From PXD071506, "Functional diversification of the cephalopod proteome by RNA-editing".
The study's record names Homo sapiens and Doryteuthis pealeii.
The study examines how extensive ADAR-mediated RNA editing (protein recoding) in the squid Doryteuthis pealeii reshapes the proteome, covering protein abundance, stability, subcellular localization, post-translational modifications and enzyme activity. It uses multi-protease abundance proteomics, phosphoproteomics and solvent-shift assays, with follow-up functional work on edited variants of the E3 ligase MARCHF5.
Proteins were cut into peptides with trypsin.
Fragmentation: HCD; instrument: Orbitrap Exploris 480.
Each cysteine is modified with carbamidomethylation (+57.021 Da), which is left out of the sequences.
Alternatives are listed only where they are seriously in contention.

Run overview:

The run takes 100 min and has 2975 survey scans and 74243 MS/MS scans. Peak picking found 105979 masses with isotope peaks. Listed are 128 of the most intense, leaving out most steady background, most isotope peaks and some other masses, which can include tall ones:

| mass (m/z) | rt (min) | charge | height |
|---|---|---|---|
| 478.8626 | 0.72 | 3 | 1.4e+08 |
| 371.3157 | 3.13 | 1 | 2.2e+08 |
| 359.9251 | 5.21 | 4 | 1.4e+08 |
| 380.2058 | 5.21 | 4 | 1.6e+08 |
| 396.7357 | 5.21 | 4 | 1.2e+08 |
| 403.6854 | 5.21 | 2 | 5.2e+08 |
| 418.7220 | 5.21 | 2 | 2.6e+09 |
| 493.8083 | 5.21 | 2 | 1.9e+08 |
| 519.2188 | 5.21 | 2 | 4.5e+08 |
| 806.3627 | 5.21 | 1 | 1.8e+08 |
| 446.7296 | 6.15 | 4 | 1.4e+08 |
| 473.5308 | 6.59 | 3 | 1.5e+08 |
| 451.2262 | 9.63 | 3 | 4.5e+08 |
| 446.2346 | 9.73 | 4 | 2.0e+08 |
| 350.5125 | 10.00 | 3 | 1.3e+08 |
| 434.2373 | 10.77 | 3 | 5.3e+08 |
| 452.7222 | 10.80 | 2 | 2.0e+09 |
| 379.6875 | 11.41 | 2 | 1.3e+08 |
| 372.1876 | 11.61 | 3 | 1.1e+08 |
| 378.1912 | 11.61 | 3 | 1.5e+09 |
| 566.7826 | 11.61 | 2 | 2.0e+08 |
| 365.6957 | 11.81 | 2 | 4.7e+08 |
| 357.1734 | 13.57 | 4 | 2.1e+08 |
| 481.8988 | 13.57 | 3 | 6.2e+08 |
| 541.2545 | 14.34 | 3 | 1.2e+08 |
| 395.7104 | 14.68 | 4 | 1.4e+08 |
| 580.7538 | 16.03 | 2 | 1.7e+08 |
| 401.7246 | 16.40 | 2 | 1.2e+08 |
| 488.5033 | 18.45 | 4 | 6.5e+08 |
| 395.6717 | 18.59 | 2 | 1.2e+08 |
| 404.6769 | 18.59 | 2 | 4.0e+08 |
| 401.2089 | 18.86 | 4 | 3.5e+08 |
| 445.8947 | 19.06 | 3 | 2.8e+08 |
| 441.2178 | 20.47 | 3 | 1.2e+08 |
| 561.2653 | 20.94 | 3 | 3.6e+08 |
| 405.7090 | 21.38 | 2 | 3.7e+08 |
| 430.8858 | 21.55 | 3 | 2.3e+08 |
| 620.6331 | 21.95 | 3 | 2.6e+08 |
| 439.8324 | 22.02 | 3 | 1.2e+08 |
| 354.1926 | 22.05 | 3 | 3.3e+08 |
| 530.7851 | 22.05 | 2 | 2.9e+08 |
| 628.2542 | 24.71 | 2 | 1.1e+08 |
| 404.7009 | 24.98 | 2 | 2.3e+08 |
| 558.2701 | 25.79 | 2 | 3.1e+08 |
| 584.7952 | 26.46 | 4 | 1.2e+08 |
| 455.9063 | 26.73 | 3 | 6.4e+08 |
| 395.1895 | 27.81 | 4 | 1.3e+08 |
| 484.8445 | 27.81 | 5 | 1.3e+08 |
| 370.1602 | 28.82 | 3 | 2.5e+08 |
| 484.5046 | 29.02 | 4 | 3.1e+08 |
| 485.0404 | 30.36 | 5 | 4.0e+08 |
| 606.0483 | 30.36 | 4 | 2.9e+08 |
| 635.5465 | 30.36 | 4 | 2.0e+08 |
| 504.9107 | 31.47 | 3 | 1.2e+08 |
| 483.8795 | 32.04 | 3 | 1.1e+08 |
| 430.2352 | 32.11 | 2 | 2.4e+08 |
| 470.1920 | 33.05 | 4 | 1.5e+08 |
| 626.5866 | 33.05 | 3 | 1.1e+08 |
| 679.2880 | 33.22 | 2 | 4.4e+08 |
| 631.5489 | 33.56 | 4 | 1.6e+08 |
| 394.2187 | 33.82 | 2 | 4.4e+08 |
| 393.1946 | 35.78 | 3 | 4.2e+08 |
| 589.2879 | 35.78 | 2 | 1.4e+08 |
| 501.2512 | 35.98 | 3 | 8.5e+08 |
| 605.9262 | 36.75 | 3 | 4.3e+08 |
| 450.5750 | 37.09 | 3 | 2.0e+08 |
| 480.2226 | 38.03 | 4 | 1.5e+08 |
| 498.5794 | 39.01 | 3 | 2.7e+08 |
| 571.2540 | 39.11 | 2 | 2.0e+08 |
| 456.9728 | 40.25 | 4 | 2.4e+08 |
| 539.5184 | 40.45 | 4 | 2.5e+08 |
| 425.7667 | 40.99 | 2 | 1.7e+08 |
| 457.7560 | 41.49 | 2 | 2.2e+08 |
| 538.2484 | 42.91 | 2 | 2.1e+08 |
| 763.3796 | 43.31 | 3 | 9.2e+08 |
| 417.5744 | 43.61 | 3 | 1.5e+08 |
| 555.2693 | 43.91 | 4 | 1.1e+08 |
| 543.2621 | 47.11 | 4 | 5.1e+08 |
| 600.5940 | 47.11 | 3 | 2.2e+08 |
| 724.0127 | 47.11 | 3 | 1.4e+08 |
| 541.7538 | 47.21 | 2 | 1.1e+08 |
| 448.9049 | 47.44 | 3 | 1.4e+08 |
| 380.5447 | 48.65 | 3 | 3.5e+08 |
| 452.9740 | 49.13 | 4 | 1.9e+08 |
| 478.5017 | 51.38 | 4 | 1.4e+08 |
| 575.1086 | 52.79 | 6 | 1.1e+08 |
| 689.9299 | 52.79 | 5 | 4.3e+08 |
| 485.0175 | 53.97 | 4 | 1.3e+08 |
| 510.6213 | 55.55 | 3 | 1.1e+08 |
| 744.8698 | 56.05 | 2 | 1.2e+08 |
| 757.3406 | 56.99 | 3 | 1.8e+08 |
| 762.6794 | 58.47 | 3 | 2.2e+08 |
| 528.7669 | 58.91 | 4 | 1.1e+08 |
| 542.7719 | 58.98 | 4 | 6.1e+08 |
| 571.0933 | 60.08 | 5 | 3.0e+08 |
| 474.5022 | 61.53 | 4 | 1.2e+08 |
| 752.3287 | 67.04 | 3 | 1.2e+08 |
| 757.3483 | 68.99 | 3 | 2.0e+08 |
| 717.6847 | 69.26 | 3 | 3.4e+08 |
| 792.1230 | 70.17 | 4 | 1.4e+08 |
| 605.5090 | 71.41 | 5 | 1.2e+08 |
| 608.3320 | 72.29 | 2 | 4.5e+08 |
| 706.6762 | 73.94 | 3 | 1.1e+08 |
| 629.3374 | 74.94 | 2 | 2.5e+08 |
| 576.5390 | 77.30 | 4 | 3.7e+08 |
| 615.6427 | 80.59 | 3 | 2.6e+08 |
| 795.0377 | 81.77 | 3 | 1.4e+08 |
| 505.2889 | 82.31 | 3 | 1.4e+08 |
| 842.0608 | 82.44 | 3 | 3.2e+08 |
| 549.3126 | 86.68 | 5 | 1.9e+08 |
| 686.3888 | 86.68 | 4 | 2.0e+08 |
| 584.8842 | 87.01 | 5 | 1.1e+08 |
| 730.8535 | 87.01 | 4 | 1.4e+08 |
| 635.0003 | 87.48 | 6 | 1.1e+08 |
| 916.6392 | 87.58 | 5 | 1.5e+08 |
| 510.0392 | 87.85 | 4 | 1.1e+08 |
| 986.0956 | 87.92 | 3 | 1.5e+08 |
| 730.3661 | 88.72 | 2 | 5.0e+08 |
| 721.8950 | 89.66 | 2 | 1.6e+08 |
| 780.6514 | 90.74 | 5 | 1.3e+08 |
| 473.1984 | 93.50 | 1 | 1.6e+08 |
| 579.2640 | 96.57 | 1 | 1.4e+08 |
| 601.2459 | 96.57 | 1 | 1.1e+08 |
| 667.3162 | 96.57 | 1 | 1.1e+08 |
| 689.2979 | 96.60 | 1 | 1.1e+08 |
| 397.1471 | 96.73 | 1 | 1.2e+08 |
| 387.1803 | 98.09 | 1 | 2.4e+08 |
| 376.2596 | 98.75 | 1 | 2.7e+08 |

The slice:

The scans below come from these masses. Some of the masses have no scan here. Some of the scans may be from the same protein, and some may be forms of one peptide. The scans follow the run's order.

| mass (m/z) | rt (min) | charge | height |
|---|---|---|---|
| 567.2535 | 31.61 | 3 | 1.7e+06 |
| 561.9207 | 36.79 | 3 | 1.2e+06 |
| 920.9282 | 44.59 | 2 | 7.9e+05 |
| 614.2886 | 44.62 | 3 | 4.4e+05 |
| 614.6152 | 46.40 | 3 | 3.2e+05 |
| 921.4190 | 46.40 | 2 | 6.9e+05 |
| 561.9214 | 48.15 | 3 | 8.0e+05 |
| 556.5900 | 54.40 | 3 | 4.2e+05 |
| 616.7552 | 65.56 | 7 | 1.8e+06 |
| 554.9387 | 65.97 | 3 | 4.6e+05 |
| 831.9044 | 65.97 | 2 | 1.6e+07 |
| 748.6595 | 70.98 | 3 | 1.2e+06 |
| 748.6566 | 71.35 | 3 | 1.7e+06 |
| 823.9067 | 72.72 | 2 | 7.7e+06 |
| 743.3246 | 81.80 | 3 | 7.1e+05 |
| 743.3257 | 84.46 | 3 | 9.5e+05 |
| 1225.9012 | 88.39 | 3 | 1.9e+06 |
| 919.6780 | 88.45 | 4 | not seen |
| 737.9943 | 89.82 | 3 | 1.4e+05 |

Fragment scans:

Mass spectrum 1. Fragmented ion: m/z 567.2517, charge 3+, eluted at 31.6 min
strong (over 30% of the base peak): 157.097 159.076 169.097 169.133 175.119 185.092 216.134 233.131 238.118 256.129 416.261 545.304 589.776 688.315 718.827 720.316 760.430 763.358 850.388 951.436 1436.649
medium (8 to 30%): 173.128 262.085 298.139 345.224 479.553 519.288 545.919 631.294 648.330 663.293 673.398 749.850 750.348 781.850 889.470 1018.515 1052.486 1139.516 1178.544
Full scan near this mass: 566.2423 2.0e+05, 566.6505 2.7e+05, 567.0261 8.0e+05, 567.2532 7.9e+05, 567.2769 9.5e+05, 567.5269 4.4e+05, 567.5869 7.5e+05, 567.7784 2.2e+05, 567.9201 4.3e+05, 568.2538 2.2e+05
Matched peaks: 175.12 [y1 +R]; 345.22 [y3 +GI]; 416.26 [y4 +A]; 545.30 [y5 +E]; 673.40 [y6 +K]; 760.43 [y7 +S]; 889.47 [y8 +E]; 1018.52 [y9 +E]; 1178.54 [y10 +C]; 589.78 [y10^2]; 663.29 [y11^2 +M[Oxidation]]; 720.32 [y12^2 +N]; 631.29 [y11-64^2]; 688.32 [y12-64^2]; 233.13 [a2]; 545.92 [prec-64^3]
Putative IDs: {"M[Oxidation]LNM[Oxidation]CEESKEAGIR": "99%"}
From: Synaptosomal-associated protein (Q8T3S4, Doryteuthis pealeii)

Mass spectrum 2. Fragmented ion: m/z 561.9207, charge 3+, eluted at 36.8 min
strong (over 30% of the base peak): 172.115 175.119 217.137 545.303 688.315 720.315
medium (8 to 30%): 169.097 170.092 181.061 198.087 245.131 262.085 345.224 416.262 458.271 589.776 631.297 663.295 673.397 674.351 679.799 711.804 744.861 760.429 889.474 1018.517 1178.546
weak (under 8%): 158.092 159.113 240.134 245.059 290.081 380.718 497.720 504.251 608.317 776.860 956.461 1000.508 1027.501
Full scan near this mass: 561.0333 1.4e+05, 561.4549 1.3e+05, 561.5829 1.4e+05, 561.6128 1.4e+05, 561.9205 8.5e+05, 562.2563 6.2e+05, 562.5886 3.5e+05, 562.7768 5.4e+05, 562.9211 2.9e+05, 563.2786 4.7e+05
Compared with scan 1, this peptide measures about 15.99 Da lighter. Recurring here: that scan's y6, y7, y8, y9, y10, y10^2, y11^2 and y12^2.
Matched peaks: 175.12 [y1 +R]; 345.22 [y3 +GI]; 416.26 [y4 +A]; 545.30 [y5 +E]; 673.40 [y6 +K]; 760.43 [y7 +S]; 380.72 [y7^2]; 889.47 [y8 +E]; 1018.52 [y9 +E]; 1178.55 [y10 +C]; 589.78 [y10^2]; 663.30 [y11^2 +M[Oxidation]]; 720.32 [y12^2 +N]; 776.86 [y13^2 +L]; 245.13 [b2 +ML]; 158.09 [y1-17]; 1000.51 [y9-18]; 631.30 [y11-64^2]; 688.32 [y12-64^2]; 711.80 [y12-17^2]; 744.86 [y13-64^2]; 217.14 [a2]; 262.09 [NM[Oxidation] internal]; 290.08 [CE internal]
Putative IDs: {"MLNM[Oxidation]CEESKEAGIR": "99%"}
From: Synaptosomal-associated protein (Q8T3S4, Doryteuthis pealeii)

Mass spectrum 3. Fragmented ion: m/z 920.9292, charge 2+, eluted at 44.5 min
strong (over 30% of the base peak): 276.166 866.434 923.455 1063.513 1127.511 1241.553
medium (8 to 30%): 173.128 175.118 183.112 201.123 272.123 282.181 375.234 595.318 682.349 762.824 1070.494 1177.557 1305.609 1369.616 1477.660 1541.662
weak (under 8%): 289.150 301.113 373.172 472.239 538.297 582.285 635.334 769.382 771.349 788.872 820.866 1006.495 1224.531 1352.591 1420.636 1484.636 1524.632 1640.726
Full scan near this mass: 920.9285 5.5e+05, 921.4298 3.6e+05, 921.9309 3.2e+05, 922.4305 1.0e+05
Matched peaks: 175.12 [y1 +R]; 276.17 [y2 +T]; 375.23 [y3 +V]; 538.30 [y4 +Y]; 595.32 [y5 +G]; 682.35 [y6 +S]; 769.38 [y7 +S]; 866.43 [y8 +P]; 923.46 [y9 +G]; 1070.49 [y10 +M[Oxidation]]; 1127.51 [y11 +G]; 1241.55 [y12 +N]; 1369.62 [y13 +Q]; 1484.64 [y14 +D]; 1541.66 [y15 +G]; 1640.73 [y16 +V]; 820.87 [y16^2]; 201.12 [b2 +VT]; 472.24 [b5 +VGD]; 1006.50 [y10-64]; 1063.51 [y11-64]; 1177.56 [y12-64]; 1224.53 [y12-17]; 1305.61 [y13-64]; 1352.59 [y13-17]; 1420.64 [y14-64]; 1477.66 [y15-64]; 1524.63 [y15-17]; 762.82 [y15-17^2]; 788.87 [y16-64^2]; 183.11 [b2-18]; 282.18 [b3-18]; 582.29 [b6-18]; 173.13 [a2]; 272.12 [VGD internal]; 301.11 [GDQ internal]; 373.17 [TVGD internal]
Putative IDs: {"VTVGDQNGM[Oxidation]GPSSGYVTR": "99%"}
From: Synaptosomal-associated protein (Q8T3S4, Doryteuthis pealeii)

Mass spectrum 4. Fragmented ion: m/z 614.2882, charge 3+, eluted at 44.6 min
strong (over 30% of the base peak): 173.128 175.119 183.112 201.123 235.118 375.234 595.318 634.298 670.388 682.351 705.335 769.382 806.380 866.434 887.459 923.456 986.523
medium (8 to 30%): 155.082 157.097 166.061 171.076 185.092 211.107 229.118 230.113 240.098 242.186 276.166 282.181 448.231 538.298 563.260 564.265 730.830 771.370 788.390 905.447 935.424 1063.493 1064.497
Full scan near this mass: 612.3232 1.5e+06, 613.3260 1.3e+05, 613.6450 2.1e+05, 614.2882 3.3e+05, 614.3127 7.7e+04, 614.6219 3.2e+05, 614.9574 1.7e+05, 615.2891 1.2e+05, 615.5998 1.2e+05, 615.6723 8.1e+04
Same neutral mass as scan 3, at another charge and at about the same time. The peaks in common include scan 3's y2, y3, y4, y5, y6, y7, y8 and y9.
Matched peaks: 175.12 [y1 +R]; 276.17 [y2 +T]; 375.23 [y3 +V]; 538.30 [y4 +Y]; 595.32 [y5 +G]; 682.35 [y6 +S]; 769.38 [y7 +S]; 866.43 [y8 +P]; 923.46 [y9 +G]; 564.27 [y11^2 +GM[Oxidation]]; 201.12 [b2 +VT]; 905.45 [y9-18]; 183.11 [b2-18]; 282.18 [b3-18]; 173.13 [a2]; 155.08 [GP internal]; 157.10 [VG internal]; 185.09 [PS internal]
Putative IDs: {"VTVGDQNGM[Oxidation]GPSSGYVTR": "99%"}
From: Synaptosomal-associated protein (Q8T3S4, Doryteuthis pealeii)

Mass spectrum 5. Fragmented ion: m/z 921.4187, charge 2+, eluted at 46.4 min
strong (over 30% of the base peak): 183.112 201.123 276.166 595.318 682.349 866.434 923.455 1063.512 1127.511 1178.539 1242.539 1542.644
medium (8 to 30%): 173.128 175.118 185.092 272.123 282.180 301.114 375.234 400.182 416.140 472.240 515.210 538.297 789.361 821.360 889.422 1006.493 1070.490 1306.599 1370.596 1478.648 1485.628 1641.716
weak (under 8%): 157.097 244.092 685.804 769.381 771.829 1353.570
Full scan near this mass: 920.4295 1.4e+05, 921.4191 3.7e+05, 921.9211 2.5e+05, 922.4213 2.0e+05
Relative to scan 3, this peptide measures about 0.98 Da heavier. Recurring here: that scan's y4, y5, y6, y7, y8, y9, y10 and y11. Shifted by that mass: that scan's y12 to 1242.54, y13 to 1370.60, y14 to 1485.63, y15 to 1542.64, y16 to 1641.72.
Matched peaks: 175.12 [y1 +R]; 276.17 [y2 +T]; 375.23 [y3 +V]; 538.30 [y4 +Y]; 595.32 [y5 +G]; 682.35 [y6 +S]; 769.38 [y7 +S]; 866.43 [y8 +P]; 923.46 [y9 +G]; 1070.49 [y10 +M[Oxidation]]; 1127.51 [y11 +G]; 1242.54 [y12 +N[Deamidated]]; 1370.60 [y13 +Q]; 685.80 [y13^2]; 1485.63 [y14 +D]; 1542.64 [y15 +G]; 771.83 [y15^2]; 1641.72 [y16 +V]; 821.36 [y16^2]; 201.12 [b2 +VT]; 472.24 [b5 +VGD]; 1006.49 [y10-64]; 1063.51 [y11-64]; 1178.54 [y12-64]; 1306.60 [y13-64]; 1353.57 [y13-17]; 1478.65 [y15-64]; 789.36 [y16-64^2]; 183.11 [b2-18]; 282.18 [b3-18]; 173.13 [a2]; 889.42 [prec-64^2]; 157.10 [VG internal]; 185.09 [PS internal]; 244.09 [DQ internal]; 272.12 [VGD internal]; 301.11 [GDQ internal]; 400.18 [VGDQ internal]; 416.14 [GDQN[Deamidated] internal]
Putative IDs: {"VTVGDQN[Deamidated]GM[Oxidation]GPSSGYVTR": "99%"}
From: Synaptosomal-associated protein (Q8T3S4, Doryteuthis pealeii)

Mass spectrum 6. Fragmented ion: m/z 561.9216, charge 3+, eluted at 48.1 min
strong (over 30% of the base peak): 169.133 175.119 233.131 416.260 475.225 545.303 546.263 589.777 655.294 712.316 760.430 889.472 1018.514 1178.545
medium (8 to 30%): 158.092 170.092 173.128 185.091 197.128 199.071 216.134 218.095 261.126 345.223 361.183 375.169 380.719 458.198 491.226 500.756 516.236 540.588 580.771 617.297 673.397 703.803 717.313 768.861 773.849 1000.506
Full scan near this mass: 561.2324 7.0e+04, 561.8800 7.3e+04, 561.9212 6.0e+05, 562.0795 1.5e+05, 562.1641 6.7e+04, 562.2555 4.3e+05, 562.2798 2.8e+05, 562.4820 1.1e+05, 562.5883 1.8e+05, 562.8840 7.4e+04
The same precursor as scan 2, but 11 min later. A modification may sit on another residue here, which would move the fragments between the two sites. The peaks in common include scan 2's y5, y6, y7, y7^2, y8, y9, y10 and y10^2.
Matched peaks: 175.12 [y1 +R]; 345.22 [y3 +GI]; 416.26 [y4 +A]; 545.30 [y5 +E]; 673.40 [y6 +K]; 760.43 [y7 +S]; 380.72 [y7^2]; 889.47 [y8 +E]; 1018.51 [y9 +E]; 1178.55 [y10 +C]; 589.78 [y10^2]; 655.29 [y11^2 +M]; 712.32 [y12^2 +N]; 768.86 [y13^2 +L]; 261.13 [b2 +M[Oxidation]L]; 375.17 [b3 +N]; 158.09 [y1-17]; 1000.51 [y9-18]; 500.76 [y9-18^2]; 580.77 [y10-18^2]; 703.80 [y12-17^2]; 197.13 [b2-64]; 233.13 [a2]; 540.59 [prec-64^3]; 216.13 [SK internal]
Putative IDs: {"M[Oxidation]LNMCEESKEAGIR": "99%"}
From: Synaptosomal-associated protein (Q8T3S4, Doryteuthis pealeii)

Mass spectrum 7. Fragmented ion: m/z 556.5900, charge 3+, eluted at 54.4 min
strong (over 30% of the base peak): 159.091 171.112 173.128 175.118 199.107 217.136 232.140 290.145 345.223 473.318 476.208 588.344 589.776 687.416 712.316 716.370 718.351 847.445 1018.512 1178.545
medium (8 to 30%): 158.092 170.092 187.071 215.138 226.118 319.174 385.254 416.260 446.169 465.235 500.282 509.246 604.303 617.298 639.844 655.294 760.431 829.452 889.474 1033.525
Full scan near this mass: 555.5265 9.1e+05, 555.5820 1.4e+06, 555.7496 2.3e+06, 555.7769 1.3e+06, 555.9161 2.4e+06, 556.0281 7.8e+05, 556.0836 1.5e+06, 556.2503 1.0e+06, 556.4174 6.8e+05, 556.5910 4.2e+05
Against scan 2, this peptide measures about 15.99 Da lighter. Shared peaks include that scan's y1, y3, y4, y7, y8, y9, y10 and y10^2. Moved by the same mass, divided by the ion's charge: scan 2's y11^2 to 655.29, y12^2 to 712.32.
Matched peaks: 175.12 [y1 +R]; 345.22 [y3 +GI]; 416.26 [y4 +A]; 760.43 [y7 +SKE]; 889.47 [y8 +E]; 1018.51 [y9 +E]; 1178.55 [y10 +C]; 589.78 [y10^2]; 655.29 [y11^2 +M]; 712.32 [y12^2 +N]; 158.09 [y1-17]; 217.14 [a2]
Putative IDs: {"MLNMCEESKEAGIR": "99%"}
From: Synaptosomal-associated protein (Q8T3S4, Doryteuthis pealeii)

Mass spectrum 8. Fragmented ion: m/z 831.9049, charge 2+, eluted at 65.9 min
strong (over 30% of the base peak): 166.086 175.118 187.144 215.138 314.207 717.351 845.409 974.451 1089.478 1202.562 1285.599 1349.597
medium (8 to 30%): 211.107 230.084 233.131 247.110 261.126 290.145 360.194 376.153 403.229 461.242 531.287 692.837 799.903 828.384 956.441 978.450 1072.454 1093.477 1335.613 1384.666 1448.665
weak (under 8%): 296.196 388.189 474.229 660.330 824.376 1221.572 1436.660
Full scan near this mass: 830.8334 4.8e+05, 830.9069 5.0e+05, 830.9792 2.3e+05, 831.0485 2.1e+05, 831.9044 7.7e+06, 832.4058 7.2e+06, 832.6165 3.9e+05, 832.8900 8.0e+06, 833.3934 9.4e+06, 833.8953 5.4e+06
Matched peaks: 175.12 [y1 +R]; 290.15 [y2 +D]; 403.23 [y3 +L]; 531.29 [y4 +Q]; 660.33 [y5 +E]; 717.35 [y6 +G]; 845.41 [y7 +Q]; 974.45 [y8 +E]; 1089.48 [y9 +D]; 1202.56 [y10 +L]; 1349.60 [y11 +M[Oxidation]]; 1448.67 [y12 +V]; 215.14 [b2 +TL]; 314.21 [b3 +V]; 461.24 [b4 +M[Oxidation]]; 828.38 [y7-17]; 956.44 [y8-18]; 1072.45 [y9-17]; 1285.60 [y11-64]; 1384.67 [y12-64]; 296.20 [b3-18]; 187.14 [a2]; 799.90 [prec-64^2]; 233.13 [M[Oxidation]L-28 internal]; 247.11 [VM[Oxidation] internal]; 261.13 [M[Oxidation]L internal]; 360.19 [LVM[Oxidation] internal]; 376.15 [M[Oxidation]LD internal]
Putative IDs: {"TLVM[Oxidation]LDEQGEQLDR": "99%"}
From: Synaptosomal-associated protein (Q8T3S4, Doryteuthis pealeii)

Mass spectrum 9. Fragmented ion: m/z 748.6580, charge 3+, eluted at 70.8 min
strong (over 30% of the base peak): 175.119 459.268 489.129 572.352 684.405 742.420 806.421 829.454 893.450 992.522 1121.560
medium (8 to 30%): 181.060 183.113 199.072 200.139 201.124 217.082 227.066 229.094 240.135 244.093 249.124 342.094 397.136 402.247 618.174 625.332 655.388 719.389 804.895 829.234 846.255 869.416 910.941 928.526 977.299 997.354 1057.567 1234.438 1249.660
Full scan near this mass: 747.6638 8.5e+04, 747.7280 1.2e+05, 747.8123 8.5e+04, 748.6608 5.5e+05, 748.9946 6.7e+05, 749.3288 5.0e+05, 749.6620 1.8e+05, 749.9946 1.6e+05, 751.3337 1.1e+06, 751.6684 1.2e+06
Matched peaks: 175.12 [y1 +R]; 402.25 [y3 +NL]; 459.27 [y4 +G]; 572.35 [y5 +I]; 719.39 [y6 +M[Oxidation]]; 806.42 [y7 +S]; 893.45 [y8 +S]; 992.52 [y9 +V]; 1121.56 [y10 +E]; 1249.66 [y11 +K]; 625.33 [y11^2]; 804.90 [y14^2 +NNM]; 869.42 [y15^2 +E]; 655.39 [y6-64]; 742.42 [y7-64]; 829.45 [y8-64]; 928.53 [y9-64]; 1057.57 [y10-64]; 227.07 [b2-18]; 342.09 [b3-18]; 489.13 [b4-18]; 618.17 [b5-18]; 846.26 [b7-18]; 977.30 [b8-18]; 1234.44 [b10-18]; 217.08 [a2]; 229.09 [NN internal]; 244.09 [EN internal]
Putative IDs: {"EDDM[Oxidation]ENNMKEVSSM[Oxidation]IGNLR": "99%"}
From: Synaptosomal-associated protein (Q8T3S4, Doryteuthis pealeii)

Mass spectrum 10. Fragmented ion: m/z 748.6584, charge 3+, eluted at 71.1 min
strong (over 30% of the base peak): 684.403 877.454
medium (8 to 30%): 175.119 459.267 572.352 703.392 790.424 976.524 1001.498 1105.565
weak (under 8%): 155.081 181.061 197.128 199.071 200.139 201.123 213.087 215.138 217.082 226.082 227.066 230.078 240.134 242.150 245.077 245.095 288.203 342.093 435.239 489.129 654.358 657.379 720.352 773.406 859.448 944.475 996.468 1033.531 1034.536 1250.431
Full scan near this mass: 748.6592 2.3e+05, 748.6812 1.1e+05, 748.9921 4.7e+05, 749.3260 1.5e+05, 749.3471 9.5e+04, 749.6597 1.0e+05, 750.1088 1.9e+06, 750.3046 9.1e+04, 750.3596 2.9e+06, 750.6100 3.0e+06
The same precursor as scan 9 and at about the same time. A modification may sit on another residue here, which would move the fragments between the two sites. The peaks in common include that scan's y1, y4 and y5.
Matched peaks: 175.12 [y1 +R]; 288.20 [y2 +L]; 459.27 [y4 +GN]; 572.35 [y5 +I]; 703.39 [y6 +M]; 790.42 [y7 +S]; 877.45 [y8 +S]; 976.52 [y9 +V]; 1105.57 [y10 +E]; 245.08 [b2 +ED]; 859.45 [y8-18]; 227.07 [b2-18]; 342.09 [b3-18]; 489.13 [b4-18]; 1250.43 [b10-18]; 217.08 [a2]
Putative IDs: {"EDDM[Oxidation]ENNM[Oxidation]KEVSSMIGNLR": "99%"}
From: Synaptosomal-associated protein (Q8T3S4, Doryteuthis pealeii)

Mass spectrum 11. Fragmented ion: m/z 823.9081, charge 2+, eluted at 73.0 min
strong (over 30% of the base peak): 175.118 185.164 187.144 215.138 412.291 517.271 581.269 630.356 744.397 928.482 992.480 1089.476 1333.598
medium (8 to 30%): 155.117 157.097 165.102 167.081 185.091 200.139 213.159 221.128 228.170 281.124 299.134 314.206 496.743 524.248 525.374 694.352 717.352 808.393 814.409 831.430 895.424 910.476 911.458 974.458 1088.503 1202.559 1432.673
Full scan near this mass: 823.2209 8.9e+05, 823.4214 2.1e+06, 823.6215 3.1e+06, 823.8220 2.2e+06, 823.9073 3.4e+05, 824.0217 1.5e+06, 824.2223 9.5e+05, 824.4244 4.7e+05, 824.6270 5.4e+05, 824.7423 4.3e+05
Relative to scan 8, the neutral mass is about 15.99 Da lighter. Recurring here: that scan's b2, b3, y1, y6, y8, y9 and y10. Moved by the same mass: that scan's y11 to 1333.60, y12 to 1432.67.
Matched peaks: 175.12 [y1 +R]; 717.35 [y6]; 974.46 [y8 +EQ]; 1089.48 [y9 +D]; 1202.56 [y10 +L]; 1333.60 [y11 +M]; 1432.67 [y12 +V]; 215.14 [b2 +TL]; 314.21 [b3 +V]; 187.14 [a2]
Putative IDs: {"TLVMLDEQGEQLDR": "99%"}
From: Synaptosomal-associated protein (Q8T3S4, Doryteuthis pealeii)

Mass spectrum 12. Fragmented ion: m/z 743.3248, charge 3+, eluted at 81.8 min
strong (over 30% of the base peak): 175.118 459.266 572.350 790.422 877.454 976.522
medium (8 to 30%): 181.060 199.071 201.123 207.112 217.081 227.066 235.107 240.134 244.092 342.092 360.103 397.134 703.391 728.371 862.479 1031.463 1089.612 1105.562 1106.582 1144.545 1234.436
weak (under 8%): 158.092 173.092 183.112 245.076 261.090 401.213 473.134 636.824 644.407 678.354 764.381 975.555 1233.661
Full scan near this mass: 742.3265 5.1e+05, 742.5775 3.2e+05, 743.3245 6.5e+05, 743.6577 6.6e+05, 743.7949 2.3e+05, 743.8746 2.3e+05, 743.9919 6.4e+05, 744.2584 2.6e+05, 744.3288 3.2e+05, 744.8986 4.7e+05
Compared with scan 9, this peptide measures about 16.00 Da lighter. The peaks in common include that scan's y1, y4 and y5. Moved by the same mass: that scan's y6 to 703.39, y7 to 790.42, y8 to 877.45, y9 to 976.52, y10 to 1105.56.
Matched peaks: 175.12 [y1 +R]; 459.27 [y4 +GNL]; 572.35 [y5 +I]; 703.39 [y6 +M]; 790.42 [y7 +S]; 877.45 [y8 +S]; 976.52 [y9 +V]; 1105.56 [y10 +E]; 1233.66 [y11 +K]; 245.08 [b2 +ED]; 360.10 [b3 +D]; 158.09 [y1-17]; 227.07 [b2-18]; 342.09 [b3-18]; 473.13 [b4-18]; 1234.44 [b10-18]; 217.08 [a2]; 244.09 [EN internal]; 261.09 [ME internal]
Putative IDs: {"EDDMENNM[Oxidation]KEVSSMIGNLR": "90%", "EDDM[Oxidation]ENNMKEVSSMIGNLR": "10%"}
From: Synaptosomal-associated protein (Q8T3S4, Doryteuthis pealeii)

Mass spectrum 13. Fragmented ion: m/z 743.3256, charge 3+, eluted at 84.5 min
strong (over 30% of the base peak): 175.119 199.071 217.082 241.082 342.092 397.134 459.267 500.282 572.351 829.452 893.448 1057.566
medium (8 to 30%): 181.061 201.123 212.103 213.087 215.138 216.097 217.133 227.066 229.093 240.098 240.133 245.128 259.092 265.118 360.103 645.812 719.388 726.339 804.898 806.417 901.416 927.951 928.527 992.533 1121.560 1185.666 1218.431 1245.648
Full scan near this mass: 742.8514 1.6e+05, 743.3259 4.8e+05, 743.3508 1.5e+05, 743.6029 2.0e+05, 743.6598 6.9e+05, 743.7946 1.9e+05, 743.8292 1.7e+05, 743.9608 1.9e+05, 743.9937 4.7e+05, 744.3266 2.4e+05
The same precursor as scan 12, but 3 min later. A modification may sit on another residue here, which would move the fragments between the two sites. Recurring here: that scan's b3, y1, y4 and y5.
Matched peaks: 175.12 [y1 +R]; 459.27 [y4 +GNL]; 572.35 [y5 +I]; 719.39 [y6 +M[Oxidation]]; 806.42 [y7 +S]; 893.45 [y8 +S]; 1121.56 [y10 +EV]; 804.90 [y14^2]; 360.10 [b3 +EDD]; 829.45 [y8-64]; 1057.57 [y10-64]; 227.07 [b2-18]; 342.09 [b3-18]; 1218.43 [b10-18]; 217.08 [a2]; 229.09 [NN internal]
Putative IDs: {"EDDMENNMKEVSSM[Oxidation]IGNLR": "99%"}
From: Synaptosomal-associated protein (Q8T3S4, Doryteuthis pealeii)

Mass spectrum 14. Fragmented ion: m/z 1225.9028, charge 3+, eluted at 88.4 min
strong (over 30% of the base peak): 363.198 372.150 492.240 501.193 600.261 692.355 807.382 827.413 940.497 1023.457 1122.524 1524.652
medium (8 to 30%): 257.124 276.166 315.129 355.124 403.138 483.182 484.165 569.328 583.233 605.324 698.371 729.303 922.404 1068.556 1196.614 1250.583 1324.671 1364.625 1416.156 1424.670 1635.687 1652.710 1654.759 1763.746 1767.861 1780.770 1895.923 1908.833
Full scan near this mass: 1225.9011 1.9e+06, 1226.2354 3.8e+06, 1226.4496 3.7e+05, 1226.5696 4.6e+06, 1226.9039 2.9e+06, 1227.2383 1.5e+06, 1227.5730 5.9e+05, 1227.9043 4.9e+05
Matched peaks: 276.17 [y2 +TR]; 363.20 [y3 +S]; 492.24 [y4 +E]; 605.32 [y5 +L]; 692.36 [y6 +S]; 807.38 [y7 +D]; 922.40 [y8 +D]; 1023.46 [y9 +T]; 1122.52 [y10 +V]; 1250.58 [y11 +Q]; 1364.63 [y12 +N]; 1524.65 [y13 +C]; 1652.71 [y14 +Q]; 1780.77 [y15 +Q]; 1908.83 [y16 +Q]; 1424.67 [y24^2]; 315.13 [b3 +[Acetyl]-SAN]; 372.15 [b4 +G]; 501.19 [b5 +E]; 600.26 [b6 +V]; 729.30 [b7 +E]; 1767.86 [b16]; 1895.92 [b17 +Q]; 1635.69 [y14-17]; 1763.75 [y15-17]; 1416.16 [y24-17^2]; 355.12 [b4-17]; 483.18 [b5-18]; 484.17 [b5-17]; 583.23 [b6-17]; 257.12 [QQ internal]; 403.14 [QCN internal]; 569.33 [PKTEL internal]; 698.37 [PKTELE internal]
Putative IDs: {"[Acetyl]-SANGEVEVPKTELEEIQQQCNQVTDDSLESTR": "99%"}
From: Synaptosomal-associated protein (Q8T3S4, Doryteuthis pealeii)

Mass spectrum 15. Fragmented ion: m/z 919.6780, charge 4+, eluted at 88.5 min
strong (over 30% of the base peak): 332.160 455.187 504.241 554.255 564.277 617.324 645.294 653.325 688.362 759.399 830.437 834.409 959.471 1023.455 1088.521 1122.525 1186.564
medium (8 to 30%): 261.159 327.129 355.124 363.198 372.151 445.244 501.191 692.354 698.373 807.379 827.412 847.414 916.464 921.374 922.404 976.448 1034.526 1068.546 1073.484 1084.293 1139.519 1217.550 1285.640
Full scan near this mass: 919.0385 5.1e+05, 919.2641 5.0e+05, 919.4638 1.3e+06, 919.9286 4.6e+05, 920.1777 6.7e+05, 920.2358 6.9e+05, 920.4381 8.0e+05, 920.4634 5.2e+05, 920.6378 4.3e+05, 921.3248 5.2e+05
The same neutral mass as scan 14, in a different charge state and at about the same time. Recurring here: that scan's b4, b5, y3, y6, y7, y8, y9 and y10.
Matched peaks: 363.20 [y3 +STR]; 692.35 [y6 +SLE]; 807.38 [y7 +D]; 922.40 [y8 +D]; 1023.46 [y9 +T]; 1122.53 [y10 +V]; 372.15 [b4]; 501.19 [b5 +E]; 355.12 [b4-17]
Putative IDs: {"[Acetyl]-SANGEVEVPKTELEEIQQQCNQVTDDSLESTR": "90%"}
From: Synaptosomal-associated protein (Q8T3S4, Doryteuthis pealeii)

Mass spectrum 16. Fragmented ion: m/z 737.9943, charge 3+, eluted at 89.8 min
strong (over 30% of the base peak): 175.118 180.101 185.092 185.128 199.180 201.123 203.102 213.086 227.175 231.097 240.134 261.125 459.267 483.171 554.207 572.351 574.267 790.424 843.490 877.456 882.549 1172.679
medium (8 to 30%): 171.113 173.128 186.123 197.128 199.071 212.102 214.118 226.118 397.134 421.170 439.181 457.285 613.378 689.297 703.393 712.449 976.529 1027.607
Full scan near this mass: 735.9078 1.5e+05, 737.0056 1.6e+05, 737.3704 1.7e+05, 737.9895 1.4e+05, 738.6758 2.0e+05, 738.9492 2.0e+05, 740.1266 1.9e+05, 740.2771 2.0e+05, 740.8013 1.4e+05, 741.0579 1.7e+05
Against scan 12, this peptide measures about 15.99 Da lighter. Recurring here: scan 12's y1, y4, y5, y6, y7, y8 and y9.
Matched peaks: 175.12 [y1 +R]; 459.27 [y4 +GNL]; 572.35 [y5 +I]; 703.39 [y6 +M]; 790.42 [y7 +S]; 877.46 [y8 +S]; 976.53 [y9 +V]; 554.21 [b9^2]
Putative IDs: {"EDDMENNMKEVSSMIGNLR": "90%"}
From: Synaptosomal-associated protein (Q8T3S4, Doryteuthis pealeii)

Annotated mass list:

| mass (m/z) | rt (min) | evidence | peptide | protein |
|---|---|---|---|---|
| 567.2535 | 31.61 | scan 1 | M[Oxidation]LNM[Oxidation]CEESKEAGIR | Synaptosomal-associated protein (Q8T3S4) |
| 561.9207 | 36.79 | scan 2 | MLNM[Oxidation]CEESKEAGIR | Synaptosomal-associated protein (Q8T3S4) |
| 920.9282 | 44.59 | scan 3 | VTVGDQNGM[Oxidation]GPSSGYVTR | Synaptosomal-associated protein (Q8T3S4) |
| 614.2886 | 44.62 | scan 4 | VTVGDQNGM[Oxidation]GPSSGYVTR | Synaptosomal-associated protein (Q8T3S4) |
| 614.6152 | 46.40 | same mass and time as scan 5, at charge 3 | VTVGDQN[Deamidated]GM[Oxidation]GPSSGYVTR | Synaptosomal-associated protein (Q8T3S4) |
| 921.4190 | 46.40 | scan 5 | VTVGDQN[Deamidated]GM[Oxidation]GPSSGYVTR | Synaptosomal-associated protein (Q8T3S4) |
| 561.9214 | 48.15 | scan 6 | M[Oxidation]LNMCEESKEAGIR | Synaptosomal-associated protein (Q8T3S4) |
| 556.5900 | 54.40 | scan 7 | MLNMCEESKEAGIR | Synaptosomal-associated protein (Q8T3S4) |
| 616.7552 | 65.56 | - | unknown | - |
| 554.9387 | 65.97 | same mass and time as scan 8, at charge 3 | TLVM[Oxidation]LDEQGEQLDR | Synaptosomal-associated protein (Q8T3S4) |
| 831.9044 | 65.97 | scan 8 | TLVM[Oxidation]LDEQGEQLDR | Synaptosomal-associated protein (Q8T3S4) |
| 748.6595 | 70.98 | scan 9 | EDDM[Oxidation]ENNMKEVSSM[Oxidation]IGNLR | Synaptosomal-associated protein (Q8T3S4) |
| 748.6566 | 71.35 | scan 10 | EDDM[Oxidation]ENNM[Oxidation]KEVSSMIGNLR | Synaptosomal-associated protein (Q8T3S4) |
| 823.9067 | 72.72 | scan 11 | TLVMLDEQGEQLDR | Synaptosomal-associated protein (Q8T3S4) |
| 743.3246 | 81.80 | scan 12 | EDDMENNM[Oxidation]KEVSSMIGNLR (site uncertain) | Synaptosomal-associated protein (Q8T3S4) |
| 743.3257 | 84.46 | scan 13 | EDDMENNMKEVSSM[Oxidation]IGNLR | Synaptosomal-associated protein (Q8T3S4) |
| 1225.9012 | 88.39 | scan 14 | [Acetyl]-SANGEVEVPKTELEEIQQQCNQVTDDSLESTR | Synaptosomal-associated protein (Q8T3S4) |
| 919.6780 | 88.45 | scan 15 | [Acetyl]-SANGEVEVPKTELEEIQQQCNQVTDDSLESTR | Synaptosomal-associated protein (Q8T3S4) |
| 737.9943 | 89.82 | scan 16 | EDDMENNMKEVSSMIGNLR | Synaptosomal-associated protein (Q8T3S4) |

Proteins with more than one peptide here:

- Scans 1, 2, 3, 4, 5, 6, 7, 8, 9, 10, 11, 12, 13, 14, 15 and 16: 5 peptides of Synaptosomal-associated protein (Q8T3S4, Doryteuthis pealeii). These scans cover residues 2-33, 35-62, 126-143 and 150-168 of its 212 residues.